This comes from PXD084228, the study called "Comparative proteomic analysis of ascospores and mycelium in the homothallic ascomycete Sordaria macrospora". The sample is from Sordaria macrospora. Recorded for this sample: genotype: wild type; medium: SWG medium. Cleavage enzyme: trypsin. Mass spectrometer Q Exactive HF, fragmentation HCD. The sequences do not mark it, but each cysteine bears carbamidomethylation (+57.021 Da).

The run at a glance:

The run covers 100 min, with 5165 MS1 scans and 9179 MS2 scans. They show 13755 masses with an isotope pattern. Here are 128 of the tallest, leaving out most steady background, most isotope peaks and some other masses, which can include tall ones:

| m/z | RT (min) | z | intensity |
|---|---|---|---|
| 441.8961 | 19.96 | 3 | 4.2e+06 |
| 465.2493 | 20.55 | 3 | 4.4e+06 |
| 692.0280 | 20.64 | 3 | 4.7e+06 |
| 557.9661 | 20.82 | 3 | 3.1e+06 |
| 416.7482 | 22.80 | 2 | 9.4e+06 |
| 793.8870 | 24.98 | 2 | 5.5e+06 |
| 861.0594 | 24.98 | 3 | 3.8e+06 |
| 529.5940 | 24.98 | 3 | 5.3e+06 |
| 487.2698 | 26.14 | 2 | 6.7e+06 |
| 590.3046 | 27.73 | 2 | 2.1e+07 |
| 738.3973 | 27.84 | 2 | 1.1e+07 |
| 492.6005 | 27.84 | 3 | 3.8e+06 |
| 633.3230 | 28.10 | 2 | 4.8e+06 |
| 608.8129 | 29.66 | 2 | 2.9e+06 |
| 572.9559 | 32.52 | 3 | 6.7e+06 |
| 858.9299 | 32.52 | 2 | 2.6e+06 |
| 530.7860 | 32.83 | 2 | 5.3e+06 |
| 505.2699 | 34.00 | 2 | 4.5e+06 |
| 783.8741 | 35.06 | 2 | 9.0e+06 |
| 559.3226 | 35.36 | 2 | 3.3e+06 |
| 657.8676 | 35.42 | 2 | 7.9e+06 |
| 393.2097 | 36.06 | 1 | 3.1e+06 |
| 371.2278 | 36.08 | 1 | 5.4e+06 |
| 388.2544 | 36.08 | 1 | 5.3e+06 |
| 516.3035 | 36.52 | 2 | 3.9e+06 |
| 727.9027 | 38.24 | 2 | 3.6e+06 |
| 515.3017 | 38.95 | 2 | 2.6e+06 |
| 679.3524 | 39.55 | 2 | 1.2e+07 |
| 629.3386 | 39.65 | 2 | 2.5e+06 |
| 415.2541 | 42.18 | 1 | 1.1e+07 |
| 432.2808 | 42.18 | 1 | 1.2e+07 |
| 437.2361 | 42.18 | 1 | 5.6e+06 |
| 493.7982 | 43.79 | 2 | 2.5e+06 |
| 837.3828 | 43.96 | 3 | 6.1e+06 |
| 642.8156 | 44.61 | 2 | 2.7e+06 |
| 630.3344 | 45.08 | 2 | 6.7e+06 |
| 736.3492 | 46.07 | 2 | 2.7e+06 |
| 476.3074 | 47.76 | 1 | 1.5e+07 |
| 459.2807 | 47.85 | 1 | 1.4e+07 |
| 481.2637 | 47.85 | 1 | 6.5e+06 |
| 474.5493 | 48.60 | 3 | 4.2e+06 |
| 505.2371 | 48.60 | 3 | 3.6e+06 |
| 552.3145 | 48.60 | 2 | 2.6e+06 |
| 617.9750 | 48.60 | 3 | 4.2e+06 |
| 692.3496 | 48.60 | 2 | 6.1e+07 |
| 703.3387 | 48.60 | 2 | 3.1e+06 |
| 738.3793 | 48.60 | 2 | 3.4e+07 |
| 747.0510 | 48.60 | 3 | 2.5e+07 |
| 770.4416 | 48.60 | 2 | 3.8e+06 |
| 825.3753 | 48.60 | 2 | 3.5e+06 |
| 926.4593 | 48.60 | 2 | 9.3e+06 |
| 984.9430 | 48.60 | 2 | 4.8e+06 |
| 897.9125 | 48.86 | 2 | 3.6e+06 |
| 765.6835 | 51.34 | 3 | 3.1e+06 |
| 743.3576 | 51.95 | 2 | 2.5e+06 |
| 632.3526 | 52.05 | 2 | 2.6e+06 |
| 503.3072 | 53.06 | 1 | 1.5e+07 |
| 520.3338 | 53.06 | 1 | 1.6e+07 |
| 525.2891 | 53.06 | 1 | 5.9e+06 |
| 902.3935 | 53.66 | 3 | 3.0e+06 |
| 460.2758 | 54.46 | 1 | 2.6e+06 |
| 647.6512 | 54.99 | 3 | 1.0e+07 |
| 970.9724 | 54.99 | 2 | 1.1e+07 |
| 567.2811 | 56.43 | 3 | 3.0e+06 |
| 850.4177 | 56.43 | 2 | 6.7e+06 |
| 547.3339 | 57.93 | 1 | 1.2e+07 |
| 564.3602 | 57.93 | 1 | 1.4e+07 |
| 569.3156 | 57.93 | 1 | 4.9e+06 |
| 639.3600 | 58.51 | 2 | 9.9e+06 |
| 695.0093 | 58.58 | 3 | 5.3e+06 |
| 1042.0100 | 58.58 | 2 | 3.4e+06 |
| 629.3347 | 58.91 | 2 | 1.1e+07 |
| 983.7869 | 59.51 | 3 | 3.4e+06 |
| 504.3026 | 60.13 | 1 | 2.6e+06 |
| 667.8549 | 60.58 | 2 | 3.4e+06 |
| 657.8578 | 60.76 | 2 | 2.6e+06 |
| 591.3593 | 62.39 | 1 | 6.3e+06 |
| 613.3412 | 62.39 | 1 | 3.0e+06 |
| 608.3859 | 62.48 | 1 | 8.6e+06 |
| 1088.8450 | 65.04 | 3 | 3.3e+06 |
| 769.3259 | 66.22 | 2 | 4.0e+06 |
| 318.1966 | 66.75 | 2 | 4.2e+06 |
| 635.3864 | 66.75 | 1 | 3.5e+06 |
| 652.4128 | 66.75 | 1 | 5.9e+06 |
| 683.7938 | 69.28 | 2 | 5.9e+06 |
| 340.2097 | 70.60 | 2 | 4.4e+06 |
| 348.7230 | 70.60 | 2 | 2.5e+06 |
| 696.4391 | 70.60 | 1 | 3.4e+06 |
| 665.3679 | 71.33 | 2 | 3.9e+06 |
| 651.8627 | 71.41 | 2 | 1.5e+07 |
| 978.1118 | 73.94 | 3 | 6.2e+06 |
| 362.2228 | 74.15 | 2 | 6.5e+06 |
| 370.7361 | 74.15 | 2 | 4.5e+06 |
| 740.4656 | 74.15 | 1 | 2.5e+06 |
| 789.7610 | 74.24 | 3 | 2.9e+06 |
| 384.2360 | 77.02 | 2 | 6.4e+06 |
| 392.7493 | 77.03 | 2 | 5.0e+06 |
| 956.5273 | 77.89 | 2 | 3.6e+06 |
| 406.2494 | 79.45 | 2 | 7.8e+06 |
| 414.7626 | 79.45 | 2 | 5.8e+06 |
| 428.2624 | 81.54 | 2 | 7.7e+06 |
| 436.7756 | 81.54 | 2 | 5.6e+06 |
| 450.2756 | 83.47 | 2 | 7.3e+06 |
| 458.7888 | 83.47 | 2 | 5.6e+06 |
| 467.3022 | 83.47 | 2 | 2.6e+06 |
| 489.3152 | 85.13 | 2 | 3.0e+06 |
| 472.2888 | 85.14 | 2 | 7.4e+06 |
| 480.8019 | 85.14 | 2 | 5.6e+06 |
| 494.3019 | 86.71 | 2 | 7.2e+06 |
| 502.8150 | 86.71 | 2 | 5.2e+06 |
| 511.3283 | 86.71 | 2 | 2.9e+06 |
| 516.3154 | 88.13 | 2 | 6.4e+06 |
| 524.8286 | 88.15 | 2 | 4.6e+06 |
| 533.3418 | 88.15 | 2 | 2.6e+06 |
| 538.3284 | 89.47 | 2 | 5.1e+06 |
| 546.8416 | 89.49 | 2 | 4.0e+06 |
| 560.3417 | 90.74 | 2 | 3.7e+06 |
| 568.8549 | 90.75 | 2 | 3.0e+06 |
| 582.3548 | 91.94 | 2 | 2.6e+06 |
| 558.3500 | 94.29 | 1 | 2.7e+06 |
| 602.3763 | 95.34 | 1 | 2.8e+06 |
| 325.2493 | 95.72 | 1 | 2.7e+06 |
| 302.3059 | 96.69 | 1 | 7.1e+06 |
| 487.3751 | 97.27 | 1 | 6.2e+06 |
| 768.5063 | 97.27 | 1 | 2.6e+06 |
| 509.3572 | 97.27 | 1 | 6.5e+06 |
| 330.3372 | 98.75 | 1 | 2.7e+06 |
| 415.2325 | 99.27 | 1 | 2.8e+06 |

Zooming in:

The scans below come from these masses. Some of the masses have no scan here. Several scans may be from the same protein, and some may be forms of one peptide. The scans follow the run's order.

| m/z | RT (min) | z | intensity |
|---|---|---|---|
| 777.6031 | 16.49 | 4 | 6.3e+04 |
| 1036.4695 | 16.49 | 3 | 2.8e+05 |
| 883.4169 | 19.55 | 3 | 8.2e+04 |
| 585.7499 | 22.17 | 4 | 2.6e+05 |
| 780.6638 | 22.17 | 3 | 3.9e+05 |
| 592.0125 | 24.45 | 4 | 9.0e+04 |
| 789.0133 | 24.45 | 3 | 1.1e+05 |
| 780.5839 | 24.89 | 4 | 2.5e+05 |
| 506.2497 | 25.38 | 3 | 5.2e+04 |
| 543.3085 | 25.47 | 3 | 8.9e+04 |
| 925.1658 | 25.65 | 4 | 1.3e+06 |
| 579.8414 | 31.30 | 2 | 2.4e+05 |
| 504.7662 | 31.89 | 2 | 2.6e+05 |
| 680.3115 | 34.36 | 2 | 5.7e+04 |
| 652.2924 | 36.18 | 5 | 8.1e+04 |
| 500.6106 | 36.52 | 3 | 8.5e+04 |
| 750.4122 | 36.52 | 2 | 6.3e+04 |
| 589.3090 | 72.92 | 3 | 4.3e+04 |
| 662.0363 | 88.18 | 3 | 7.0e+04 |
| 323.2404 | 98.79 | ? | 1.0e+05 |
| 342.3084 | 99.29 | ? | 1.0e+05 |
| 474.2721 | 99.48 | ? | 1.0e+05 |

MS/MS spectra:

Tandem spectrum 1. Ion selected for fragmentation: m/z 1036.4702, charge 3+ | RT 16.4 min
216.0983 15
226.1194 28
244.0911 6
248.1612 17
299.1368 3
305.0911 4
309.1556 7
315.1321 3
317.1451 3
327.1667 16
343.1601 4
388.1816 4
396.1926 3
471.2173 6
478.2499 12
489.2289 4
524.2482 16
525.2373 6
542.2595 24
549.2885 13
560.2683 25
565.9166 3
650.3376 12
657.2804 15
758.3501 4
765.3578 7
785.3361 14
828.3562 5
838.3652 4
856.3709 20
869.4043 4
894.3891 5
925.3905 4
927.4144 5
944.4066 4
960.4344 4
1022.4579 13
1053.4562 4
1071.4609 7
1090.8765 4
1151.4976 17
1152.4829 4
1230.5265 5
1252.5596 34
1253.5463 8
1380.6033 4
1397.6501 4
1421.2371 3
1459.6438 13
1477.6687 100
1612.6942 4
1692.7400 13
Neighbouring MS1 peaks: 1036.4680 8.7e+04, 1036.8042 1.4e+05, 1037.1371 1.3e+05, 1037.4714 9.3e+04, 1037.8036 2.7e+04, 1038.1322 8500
Leading candidate: TATSQAPTQSQDQASQPQTEQEDTATETK
Probability: 0.99
Fragment annotation: {"216.10": "int SQ", "226.12": "int QP", "244.09": "int QD", "248.16": "y2", "299.14": "int TSQ-H2O", "309.16": "int PTQ-H2O", "317.15": "int TSQ", "327.17": "int PTQ", "343.16": "b4-H2O", "388.18": "int ATSQ", "471.22": "b5-H2O", "478.25": "y4", "489.23": "b5", "542.26": "b6-H2O", "549.29": "y5", "560.27": "b6", "650.34": "y6", "657.28": "int PTQSQD", "765.36": "y7", "838.37": "y15-NH3^2+", "869.40": "b9-NH3", "894.39": "y8", "1022.46": "y9", "1151.50": "y10", "1252.56": "y11", "1380.60": "y12", "1397.65": "b14-H2O", "1459.64": "y13-H2O", "1477.67": "y13", "1612.69": "b16-H2O", "1692.74": "y15"}

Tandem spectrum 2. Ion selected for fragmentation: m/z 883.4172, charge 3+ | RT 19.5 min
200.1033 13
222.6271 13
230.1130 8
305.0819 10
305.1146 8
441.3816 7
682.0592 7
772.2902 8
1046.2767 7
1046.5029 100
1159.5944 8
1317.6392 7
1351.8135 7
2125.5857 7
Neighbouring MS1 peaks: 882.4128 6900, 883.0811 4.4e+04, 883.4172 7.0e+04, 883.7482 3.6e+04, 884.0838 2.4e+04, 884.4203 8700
Leading candidate: AQTQTQTQGDEAASAIPATEEEDKK picked at isotope +1
Probability: 0.55
Fragment annotation: {"200.10": "b2", "230.11": "int QT", "1046.50": "y9", "1159.59": "y10", "1317.64": "y12"}

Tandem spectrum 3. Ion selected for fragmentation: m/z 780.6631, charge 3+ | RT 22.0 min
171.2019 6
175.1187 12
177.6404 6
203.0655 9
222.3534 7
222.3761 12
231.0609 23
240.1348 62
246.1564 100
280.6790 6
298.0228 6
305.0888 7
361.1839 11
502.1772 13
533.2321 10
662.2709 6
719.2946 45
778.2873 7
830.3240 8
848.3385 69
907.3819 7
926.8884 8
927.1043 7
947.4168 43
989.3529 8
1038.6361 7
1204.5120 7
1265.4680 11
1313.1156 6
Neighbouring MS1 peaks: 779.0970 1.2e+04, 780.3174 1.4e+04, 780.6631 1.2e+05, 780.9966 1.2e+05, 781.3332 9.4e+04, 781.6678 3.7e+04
Leading candidate: DDEKPSSDDFEKVEGEGDDAR
Probability: 0.99
Fragment annotation: {"175.12": "y1", "203.07": "a2", "231.06": "b2", "246.16": "y2", "361.18": "y3", "502.18": "int PSSDD", "533.23": "y5", "662.27": "y6", "719.29": "y7", "830.32": "y8-H2O", "848.34": "y8", "926.89": "y17^2+", "947.42": "y9", "989.35": "b9", "1265.47": "b11"}

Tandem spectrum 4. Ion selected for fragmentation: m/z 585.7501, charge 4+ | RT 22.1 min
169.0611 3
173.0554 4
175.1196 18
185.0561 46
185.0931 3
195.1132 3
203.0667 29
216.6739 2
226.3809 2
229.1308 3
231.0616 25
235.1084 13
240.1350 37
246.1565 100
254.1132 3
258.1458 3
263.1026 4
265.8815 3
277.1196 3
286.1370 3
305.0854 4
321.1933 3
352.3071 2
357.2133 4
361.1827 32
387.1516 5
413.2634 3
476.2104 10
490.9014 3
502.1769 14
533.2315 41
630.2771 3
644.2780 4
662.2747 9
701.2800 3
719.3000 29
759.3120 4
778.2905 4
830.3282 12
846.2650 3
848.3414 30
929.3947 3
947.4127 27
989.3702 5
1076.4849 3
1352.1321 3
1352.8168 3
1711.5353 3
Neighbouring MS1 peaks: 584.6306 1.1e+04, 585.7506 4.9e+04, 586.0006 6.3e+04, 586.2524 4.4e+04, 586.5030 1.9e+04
The same neutral mass as scan 3, in a different charge state and at about the same time. Shared peaks include that scan's y1, y2, y3, y5, y6, y7, y8 and y9.
Leading candidate: DDEKPSSDDFEKVEGEGDDAR
Probability: 0.99
Fragment annotation: {"173.06": "int GD", "175.12": "y1", "185.09": "int PS", "203.07": "a2", "229.13": "y2-NH3", "231.06": "b2", "235.11": "int DF-CO", "240.14": "int EK-H2O", "246.16": "y2", "258.15": "int EK", "263.10": "int DF", "277.12": "int FE", "357.21": "int EKV", "361.18": "y3", "387.15": "int PSSD", "476.21": "y4", "502.18": "int PSSDD", "533.23": "y5", "662.27": "y6", "701.28": "y7-H2O", "719.30": "y7", "759.31": "b7", "830.33": "y8-H2O", "848.34": "y8", "929.39": "y9-H2O", "947.41": "y9", "989.37": "b9"}

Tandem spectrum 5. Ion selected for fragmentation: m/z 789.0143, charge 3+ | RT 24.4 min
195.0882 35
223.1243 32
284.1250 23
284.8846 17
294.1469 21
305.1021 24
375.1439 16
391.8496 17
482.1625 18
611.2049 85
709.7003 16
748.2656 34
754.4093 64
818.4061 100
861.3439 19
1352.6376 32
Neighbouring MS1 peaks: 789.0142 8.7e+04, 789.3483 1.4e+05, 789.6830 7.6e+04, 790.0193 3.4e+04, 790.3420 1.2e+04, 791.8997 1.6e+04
Leading candidate: HGGDDEHLEGIEEEPGEIQM(ox)K
Probability: 0.90
Fragment annotation: {"195.09": "b2", "284.13": "int EPG", "294.15": "y2", "482.16": "b5", "611.20": "b6", "748.27": "b7", "754.41": "y7-CH4SO", "818.41": "y7", "861.34": "b8"}

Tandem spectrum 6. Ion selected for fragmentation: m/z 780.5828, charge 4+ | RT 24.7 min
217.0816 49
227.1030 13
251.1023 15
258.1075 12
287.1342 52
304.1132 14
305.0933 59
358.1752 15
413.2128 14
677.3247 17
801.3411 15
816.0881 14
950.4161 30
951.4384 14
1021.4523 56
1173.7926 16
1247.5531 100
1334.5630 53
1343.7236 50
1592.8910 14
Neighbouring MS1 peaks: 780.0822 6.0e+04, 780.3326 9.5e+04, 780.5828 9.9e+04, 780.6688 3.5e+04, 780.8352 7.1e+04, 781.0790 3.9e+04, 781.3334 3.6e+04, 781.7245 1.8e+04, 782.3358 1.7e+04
Leading candidate: SAQAGEEGASNVTDSESYSPEAGSEYTHEK picked at isotope +2
Probability: 0.75
Alternatives: SAQAGEEGASN(deam)VTDSESYSPEAGSEYTHEK picked at isotope +1 0.15
Fragment annotation under the best match: {"217.08": "int TD", "227.10": "int PE", "251.10": "int SY", "258.11": "int AGE", "287.13": "b3", "304.11": "int TDS", "358.18": "b4", "413.21": "y3", "677.32": "y5", "801.34": "b9", "950.42": "y8", "1021.45": "y9", "1247.55": "y11", "1334.56": "y12"}

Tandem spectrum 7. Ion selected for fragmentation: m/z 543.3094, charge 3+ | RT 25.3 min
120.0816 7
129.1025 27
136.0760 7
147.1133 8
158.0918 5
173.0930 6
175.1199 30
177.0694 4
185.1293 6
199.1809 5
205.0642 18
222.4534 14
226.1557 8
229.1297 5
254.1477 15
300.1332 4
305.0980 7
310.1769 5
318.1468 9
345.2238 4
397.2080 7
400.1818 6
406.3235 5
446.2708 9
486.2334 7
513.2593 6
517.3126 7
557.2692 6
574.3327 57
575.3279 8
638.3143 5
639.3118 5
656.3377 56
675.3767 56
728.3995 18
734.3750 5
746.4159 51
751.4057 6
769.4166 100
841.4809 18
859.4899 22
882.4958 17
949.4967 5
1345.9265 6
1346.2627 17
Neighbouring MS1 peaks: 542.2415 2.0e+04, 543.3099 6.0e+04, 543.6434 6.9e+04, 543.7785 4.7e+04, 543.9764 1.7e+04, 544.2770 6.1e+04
Leading candidate: KQNDAVIIATGATVAR
Probability: 0.99
Fragment annotation: {"158.09": "y1-NH3", "173.09": "int AT", "175.12": "y1", "185.13": "int IA", "229.13": "y2-NH3", "345.22": "y3", "400.18": "int NDAV", "446.27": "y4", "486.23": "b4", "517.31": "y5", "557.27": "b5", "574.33": "y6", "638.31": "b6-H2O", "639.31": "b6-NH3", "656.34": "b6", "675.38": "y7", "728.40": "y8-H2O", "746.42": "y8", "751.41": "b7-H2O", "769.42": "b7", "841.48": "y9-H2O", "859.49": "y9", "882.50": "b8"}

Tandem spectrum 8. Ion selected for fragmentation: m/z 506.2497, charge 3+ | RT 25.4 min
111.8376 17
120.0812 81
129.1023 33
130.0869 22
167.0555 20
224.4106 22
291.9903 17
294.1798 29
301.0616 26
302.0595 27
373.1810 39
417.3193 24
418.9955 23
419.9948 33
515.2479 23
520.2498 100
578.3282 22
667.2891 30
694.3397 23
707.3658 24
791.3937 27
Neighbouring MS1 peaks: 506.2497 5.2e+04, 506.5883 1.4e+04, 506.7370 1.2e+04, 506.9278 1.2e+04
Leading candidate: RTDFM(ox)AAEGVQFK picked at isotope +1
Probability: 0.99
Fragment annotation: {"120.08": "imm. F", "129.10": "y1-H2O", "130.09": "y1-NH3", "294.18": "y2", "373.18": "b3", "520.25": "b4", "578.33": "y5", "667.29": "b5", "707.37": "y6"}

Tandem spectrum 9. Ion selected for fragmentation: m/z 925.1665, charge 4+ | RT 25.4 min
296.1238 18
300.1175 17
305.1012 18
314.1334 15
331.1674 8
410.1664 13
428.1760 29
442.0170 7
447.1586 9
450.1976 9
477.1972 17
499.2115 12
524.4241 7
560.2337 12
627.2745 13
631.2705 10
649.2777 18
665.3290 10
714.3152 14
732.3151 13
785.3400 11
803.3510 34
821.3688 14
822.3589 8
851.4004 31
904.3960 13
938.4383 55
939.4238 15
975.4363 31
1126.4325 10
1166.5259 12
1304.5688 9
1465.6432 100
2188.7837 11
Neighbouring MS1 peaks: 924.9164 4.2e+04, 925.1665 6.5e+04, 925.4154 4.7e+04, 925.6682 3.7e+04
Leading candidate: TAPSEYTATAPDSQAQQTGTSHPSDEVSGEQQYAR picked at isotope +2
Probability: 0.55
Fragment annotation: {"296.12": "int PSE-H2O", "300.12": "int PDS", "314.13": "int PSE", "428.18": "int PDSQ", "477.20": "int PSEY", "499.21": "int PDSQA", "631.27": "b6-H2O", "649.28": "b6", "665.33": "y5", "732.32": "b7-H2O", "803.35": "b8-H2O", "821.37": "b8", "851.40": "y7", "904.40": "b9-H2O", "938.44": "y8", "975.44": "b10-H2O", "1166.53": "y10", "1465.64": "y13"}

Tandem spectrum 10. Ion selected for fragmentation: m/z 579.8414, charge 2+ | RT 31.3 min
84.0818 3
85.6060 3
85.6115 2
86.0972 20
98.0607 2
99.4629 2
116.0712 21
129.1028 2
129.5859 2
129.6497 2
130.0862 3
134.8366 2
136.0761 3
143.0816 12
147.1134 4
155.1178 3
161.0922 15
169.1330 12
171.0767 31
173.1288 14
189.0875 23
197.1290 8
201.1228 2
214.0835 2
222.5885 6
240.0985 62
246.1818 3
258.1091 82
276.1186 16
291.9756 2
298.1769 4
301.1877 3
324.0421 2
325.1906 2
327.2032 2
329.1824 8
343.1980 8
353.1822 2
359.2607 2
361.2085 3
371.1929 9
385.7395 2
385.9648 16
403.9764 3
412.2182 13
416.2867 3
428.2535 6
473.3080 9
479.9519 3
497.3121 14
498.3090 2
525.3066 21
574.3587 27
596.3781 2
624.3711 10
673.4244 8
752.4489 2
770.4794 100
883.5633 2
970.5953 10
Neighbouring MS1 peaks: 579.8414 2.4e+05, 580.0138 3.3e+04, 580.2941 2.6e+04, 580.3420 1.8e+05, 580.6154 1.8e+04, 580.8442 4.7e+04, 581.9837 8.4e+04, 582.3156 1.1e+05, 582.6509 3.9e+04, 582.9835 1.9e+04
Leading candidate: STSLPVTGGIVK
Probability: 0.99
Fragment annotation: {"84.08": "imm. K-NH3", "86.10": "imm. L/I", "129.10": "y1-H2O", "130.09": "y1-NH3", "147.11": "y1", "161.09": "a2", "169.13": "int PV-CO", "171.08": "b2-H2O", "173.13": "int SL-CO", "189.09": "b2", "197.13": "int PV", "201.12": "int SL", "246.18": "y2", "258.11": "b3-H2O", "276.12": "b3", "298.18": "int SLP", "327.20": "int GGIV", "329.18": "int TGGI", "359.26": "y3", "371.19": "b4-H2O", "385.74": "y8^2+", "412.22": "int PVTGG", "416.29": "y4", "473.31": "y5", "525.31": "int PVTGGI", "574.36": "y6", "673.42": "y7", "770.48": "y8", "883.56": "y9", "970.60": "y10"}

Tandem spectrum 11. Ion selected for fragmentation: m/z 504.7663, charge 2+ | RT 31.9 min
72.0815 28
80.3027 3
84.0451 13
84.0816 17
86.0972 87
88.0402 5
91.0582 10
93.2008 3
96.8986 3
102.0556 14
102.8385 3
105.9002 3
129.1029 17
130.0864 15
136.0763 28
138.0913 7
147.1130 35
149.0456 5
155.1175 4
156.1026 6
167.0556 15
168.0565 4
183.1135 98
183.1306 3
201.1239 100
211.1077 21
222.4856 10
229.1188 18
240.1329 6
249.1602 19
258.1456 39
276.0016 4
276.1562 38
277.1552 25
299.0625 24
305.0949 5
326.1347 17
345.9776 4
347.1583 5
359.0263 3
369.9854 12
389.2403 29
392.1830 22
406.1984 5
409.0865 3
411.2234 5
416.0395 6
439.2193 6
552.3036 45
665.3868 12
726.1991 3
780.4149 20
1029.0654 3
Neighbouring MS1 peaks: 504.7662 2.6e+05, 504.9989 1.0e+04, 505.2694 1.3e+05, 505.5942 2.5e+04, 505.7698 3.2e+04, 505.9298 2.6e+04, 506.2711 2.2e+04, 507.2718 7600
Leading candidate: EVDLYLEK
Probability: 0.99
Fragment annotation: {"72.08": "imm. V", "84.05": "imm. E-H2O", "84.08": "imm. K-NH3", "86.10": "imm. L/I", "88.04": "imm. D", "102.06": "a1", "129.10": "y1-H2O", "130.09": "y1-NH3", "136.08": "imm. Y", "147.11": "y1", "201.12": "a2", "211.11": "b2-H2O", "229.12": "b2", "249.16": "int LY-CO", "258.15": "y2-H2O", "276.16": "y2", "277.16": "int LY", "326.13": "b3-H2O", "389.24": "y3", "392.18": "int DLY", "406.20": "int YLE", "439.22": "b4-H2O", "552.30": "y4", "665.39": "y5", "780.41": "y6"}

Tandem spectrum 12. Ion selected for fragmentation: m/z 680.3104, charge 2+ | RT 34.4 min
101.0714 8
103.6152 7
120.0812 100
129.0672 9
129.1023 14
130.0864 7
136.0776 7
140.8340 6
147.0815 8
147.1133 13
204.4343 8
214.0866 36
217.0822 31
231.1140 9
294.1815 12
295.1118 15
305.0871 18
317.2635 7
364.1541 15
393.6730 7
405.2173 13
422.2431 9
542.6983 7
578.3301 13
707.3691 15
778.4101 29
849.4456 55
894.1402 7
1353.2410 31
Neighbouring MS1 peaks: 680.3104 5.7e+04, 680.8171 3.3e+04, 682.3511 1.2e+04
Leading candidate: TDFM(ox)AAEGVQFK
Probability: 0.90
Fragment annotation: {"101.07": "imm. Q", "120.08": "imm. F", "129.10": "y1-H2O", "130.09": "y1-NH3", "147.11": "y1", "217.08": "b2", "294.18": "y2", "295.11": "int FM(ox)", "364.15": "b3", "405.22": "y3-NH3", "422.24": "y3", "578.33": "y5", "707.37": "y6", "778.41": "y7", "849.45": "y8"}

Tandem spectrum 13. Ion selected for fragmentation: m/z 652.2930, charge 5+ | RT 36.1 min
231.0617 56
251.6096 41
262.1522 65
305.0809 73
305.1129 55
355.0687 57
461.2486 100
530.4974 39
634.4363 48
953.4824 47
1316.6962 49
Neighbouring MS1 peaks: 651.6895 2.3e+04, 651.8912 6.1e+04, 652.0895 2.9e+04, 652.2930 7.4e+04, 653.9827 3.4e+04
Leading candidate: DDEKPSSDDFEKVEGEGDDARTELEAQSR picked at isotope +3
Probability: 0.45
Fragment annotation: {"231.06": "b2", "262.15": "y2", "461.25": "y4"}

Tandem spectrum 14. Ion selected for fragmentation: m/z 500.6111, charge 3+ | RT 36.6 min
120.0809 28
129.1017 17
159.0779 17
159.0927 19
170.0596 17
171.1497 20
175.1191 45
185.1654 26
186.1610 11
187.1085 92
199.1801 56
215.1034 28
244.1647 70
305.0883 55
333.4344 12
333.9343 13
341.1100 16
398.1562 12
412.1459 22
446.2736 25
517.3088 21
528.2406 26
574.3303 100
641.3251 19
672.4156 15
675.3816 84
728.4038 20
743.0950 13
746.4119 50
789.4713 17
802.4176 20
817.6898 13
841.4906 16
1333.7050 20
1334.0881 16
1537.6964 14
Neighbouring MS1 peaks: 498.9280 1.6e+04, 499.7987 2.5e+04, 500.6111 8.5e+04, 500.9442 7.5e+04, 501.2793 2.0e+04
Relative to scan 7, this peptide measures about 128.09 Da lighter. Recurring here: scan 7's y1, y4, y5, y6, y7 and y8. Shifted by that mass: scan 7's b6 to 528.24 (b5 here), b7 to 641.33 (b6 here).
Leading candidate: QNDAVIIATGATVAR
Probability: 0.99
Fragment annotation: {"159.08": "int TG", "175.12": "y1", "341.11": "b3-NH3", "412.15": "b4-NH3", "446.27": "y4", "517.31": "y5", "528.24": "b5", "574.33": "y6", "641.33": "b6", "675.38": "y7", "728.40": "y8-H2O", "746.41": "y8", "841.49": "y9-H2O"}

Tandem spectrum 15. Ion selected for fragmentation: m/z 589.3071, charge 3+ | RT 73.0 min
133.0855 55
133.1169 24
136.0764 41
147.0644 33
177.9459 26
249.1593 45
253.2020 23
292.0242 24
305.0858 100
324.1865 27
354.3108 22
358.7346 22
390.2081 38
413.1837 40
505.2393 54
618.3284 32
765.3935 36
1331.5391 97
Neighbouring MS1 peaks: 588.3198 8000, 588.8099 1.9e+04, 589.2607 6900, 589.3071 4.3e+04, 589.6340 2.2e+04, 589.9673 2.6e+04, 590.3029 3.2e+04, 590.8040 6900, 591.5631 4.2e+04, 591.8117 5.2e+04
Leading candidate: ADRLGGLLMYGIPNM(ox)K picked at isotope +1
Probability: 0.40
Fragment annotation: {"136.08": "imm. Y", "505.24": "y4", "618.33": "y5"}

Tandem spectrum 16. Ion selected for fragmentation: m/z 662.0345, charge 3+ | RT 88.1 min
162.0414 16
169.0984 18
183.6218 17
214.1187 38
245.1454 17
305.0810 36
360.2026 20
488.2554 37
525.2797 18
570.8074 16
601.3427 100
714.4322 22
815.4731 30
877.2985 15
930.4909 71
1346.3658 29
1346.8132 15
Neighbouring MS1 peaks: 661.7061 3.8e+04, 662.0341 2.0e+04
Leading candidate: AAAITNLGDLIDTLLQQGR picked at isotope +1
Probability: 0.85
Alternatives: AAAITN(deam)LGDLIDTLLQQGR 0.05
Fragment annotation under the best match: {"214.12": "b3", "360.20": "y3", "488.26": "y4", "601.34": "y5", "714.43": "y6", "815.47": "y7", "930.49": "y8"}

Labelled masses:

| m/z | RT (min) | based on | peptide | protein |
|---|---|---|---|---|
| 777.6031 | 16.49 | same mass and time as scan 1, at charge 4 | TATSQAPTQSQDQASQPQTEQEDTATETK | DUF6987 domain-containing protein (A0A8S9A5T4) |
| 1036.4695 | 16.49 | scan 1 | TATSQAPTQSQDQASQPQTEQEDTATETK | DUF6987 domain-containing protein (A0A8S9A5T4) |
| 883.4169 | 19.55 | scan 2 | AQTQTQTQGDEAASAIPATEEEDKK picked at isotope +1 (uncertain) | DUF6987 domain-containing protein (A0A8S9A5T4), if the peptide is right |
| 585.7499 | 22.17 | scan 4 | DDEKPSSDDFEKVEGEGDDAR | DUF6987 domain-containing protein (A0A8S9A5T4) |
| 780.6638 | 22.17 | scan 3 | DDEKPSSDDFEKVEGEGDDAR | DUF6987 domain-containing protein (A0A8S9A5T4) |
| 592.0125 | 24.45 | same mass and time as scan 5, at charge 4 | HGGDDEHLEGIEEEPGEIQM(ox)K | DUF6987 domain-containing protein (A0A8S9A5T4) |
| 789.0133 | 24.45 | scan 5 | HGGDDEHLEGIEEEPGEIQM(ox)K | DUF6987 domain-containing protein (A0A8S9A5T4) |
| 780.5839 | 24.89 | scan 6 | SAQAGEEGASNVTDSESYSPEAGSEYTHEK picked at isotope +2 (uncertain) | DUF6987 domain-containing protein (A0A8S9A5T4) |
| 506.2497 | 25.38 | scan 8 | RTDFM(ox)AAEGVQFK picked at isotope +1 | Glutamate synthase [NADH] (A0A8S8ZNE8) |
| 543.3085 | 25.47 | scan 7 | KQNDAVIIATGATVAR | Glutamate synthase [NADH] (A0A8S8ZNE8) |
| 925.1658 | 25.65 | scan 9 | TAPSEYTATAPDSQAQQTGTSHPSDEVSGEQQYAR picked at isotope +2 (uncertain) | DUF6987 domain-containing protein (A0A8S9A5T4), if the peptide is right |
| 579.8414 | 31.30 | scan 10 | STSLPVTGGIVK | Glutamate synthase [NADH] (A0A8S8ZNE8) |
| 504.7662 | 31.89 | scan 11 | EVDLYLEK | Glutamate synthase [NADH] (A0A8S8ZNE8) |
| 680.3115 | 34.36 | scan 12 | TDFM(ox)AAEGVQFK | Glutamate synthase [NADH] (A0A8S8ZNE8) |
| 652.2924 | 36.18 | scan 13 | DDEKPSSDDFEKVEGEGDDARTELEAQSR picked at isotope +3 (only a guess) | DUF6987 domain-containing protein (A0A8S9A5T4), if the peptide is right |
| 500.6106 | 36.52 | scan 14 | QNDAVIIATGATVAR | Glutamate synthase [NADH] (A0A8S8ZNE8) |
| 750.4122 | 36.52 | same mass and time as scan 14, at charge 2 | QNDAVIIATGATVAR | Glutamate synthase [NADH] (A0A8S8ZNE8) |
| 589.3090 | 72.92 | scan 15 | ADRLGGLLMYGIPNM(ox)K picked at isotope +1 (only a guess) | Glutamate synthase [NADH] (A0A8S8ZNE8), if the peptide is right |
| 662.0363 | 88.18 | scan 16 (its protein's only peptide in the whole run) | AAAITNLGDLIDTLLQQGR picked at isotope +1 | DUF2428 domain-containing protein (A0A8S8ZKR4) (rests on one peptide) |
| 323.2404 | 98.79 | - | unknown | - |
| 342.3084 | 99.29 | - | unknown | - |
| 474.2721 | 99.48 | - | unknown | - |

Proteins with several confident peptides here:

- Scans 1, 3, 4, 5 and 6: 4 peptides of DUF6987 domain-containing protein (SMACR_01815, A0A8S9A5T4). These scans cover residues 35-106 and 206-234 of its 973 residues. Scans 2, 9 and 13 may belong here too.
- Scans 7, 8, 10, 11, 12 and 14: 6 peptides of Glutamate synthase [NADH] (SMACR_02431, A0A8S8ZNE8). These scans cover residues 1811-1823, 1839-1854 and 2084-2103 of its 2116 residues. Scan 15 may belong here too.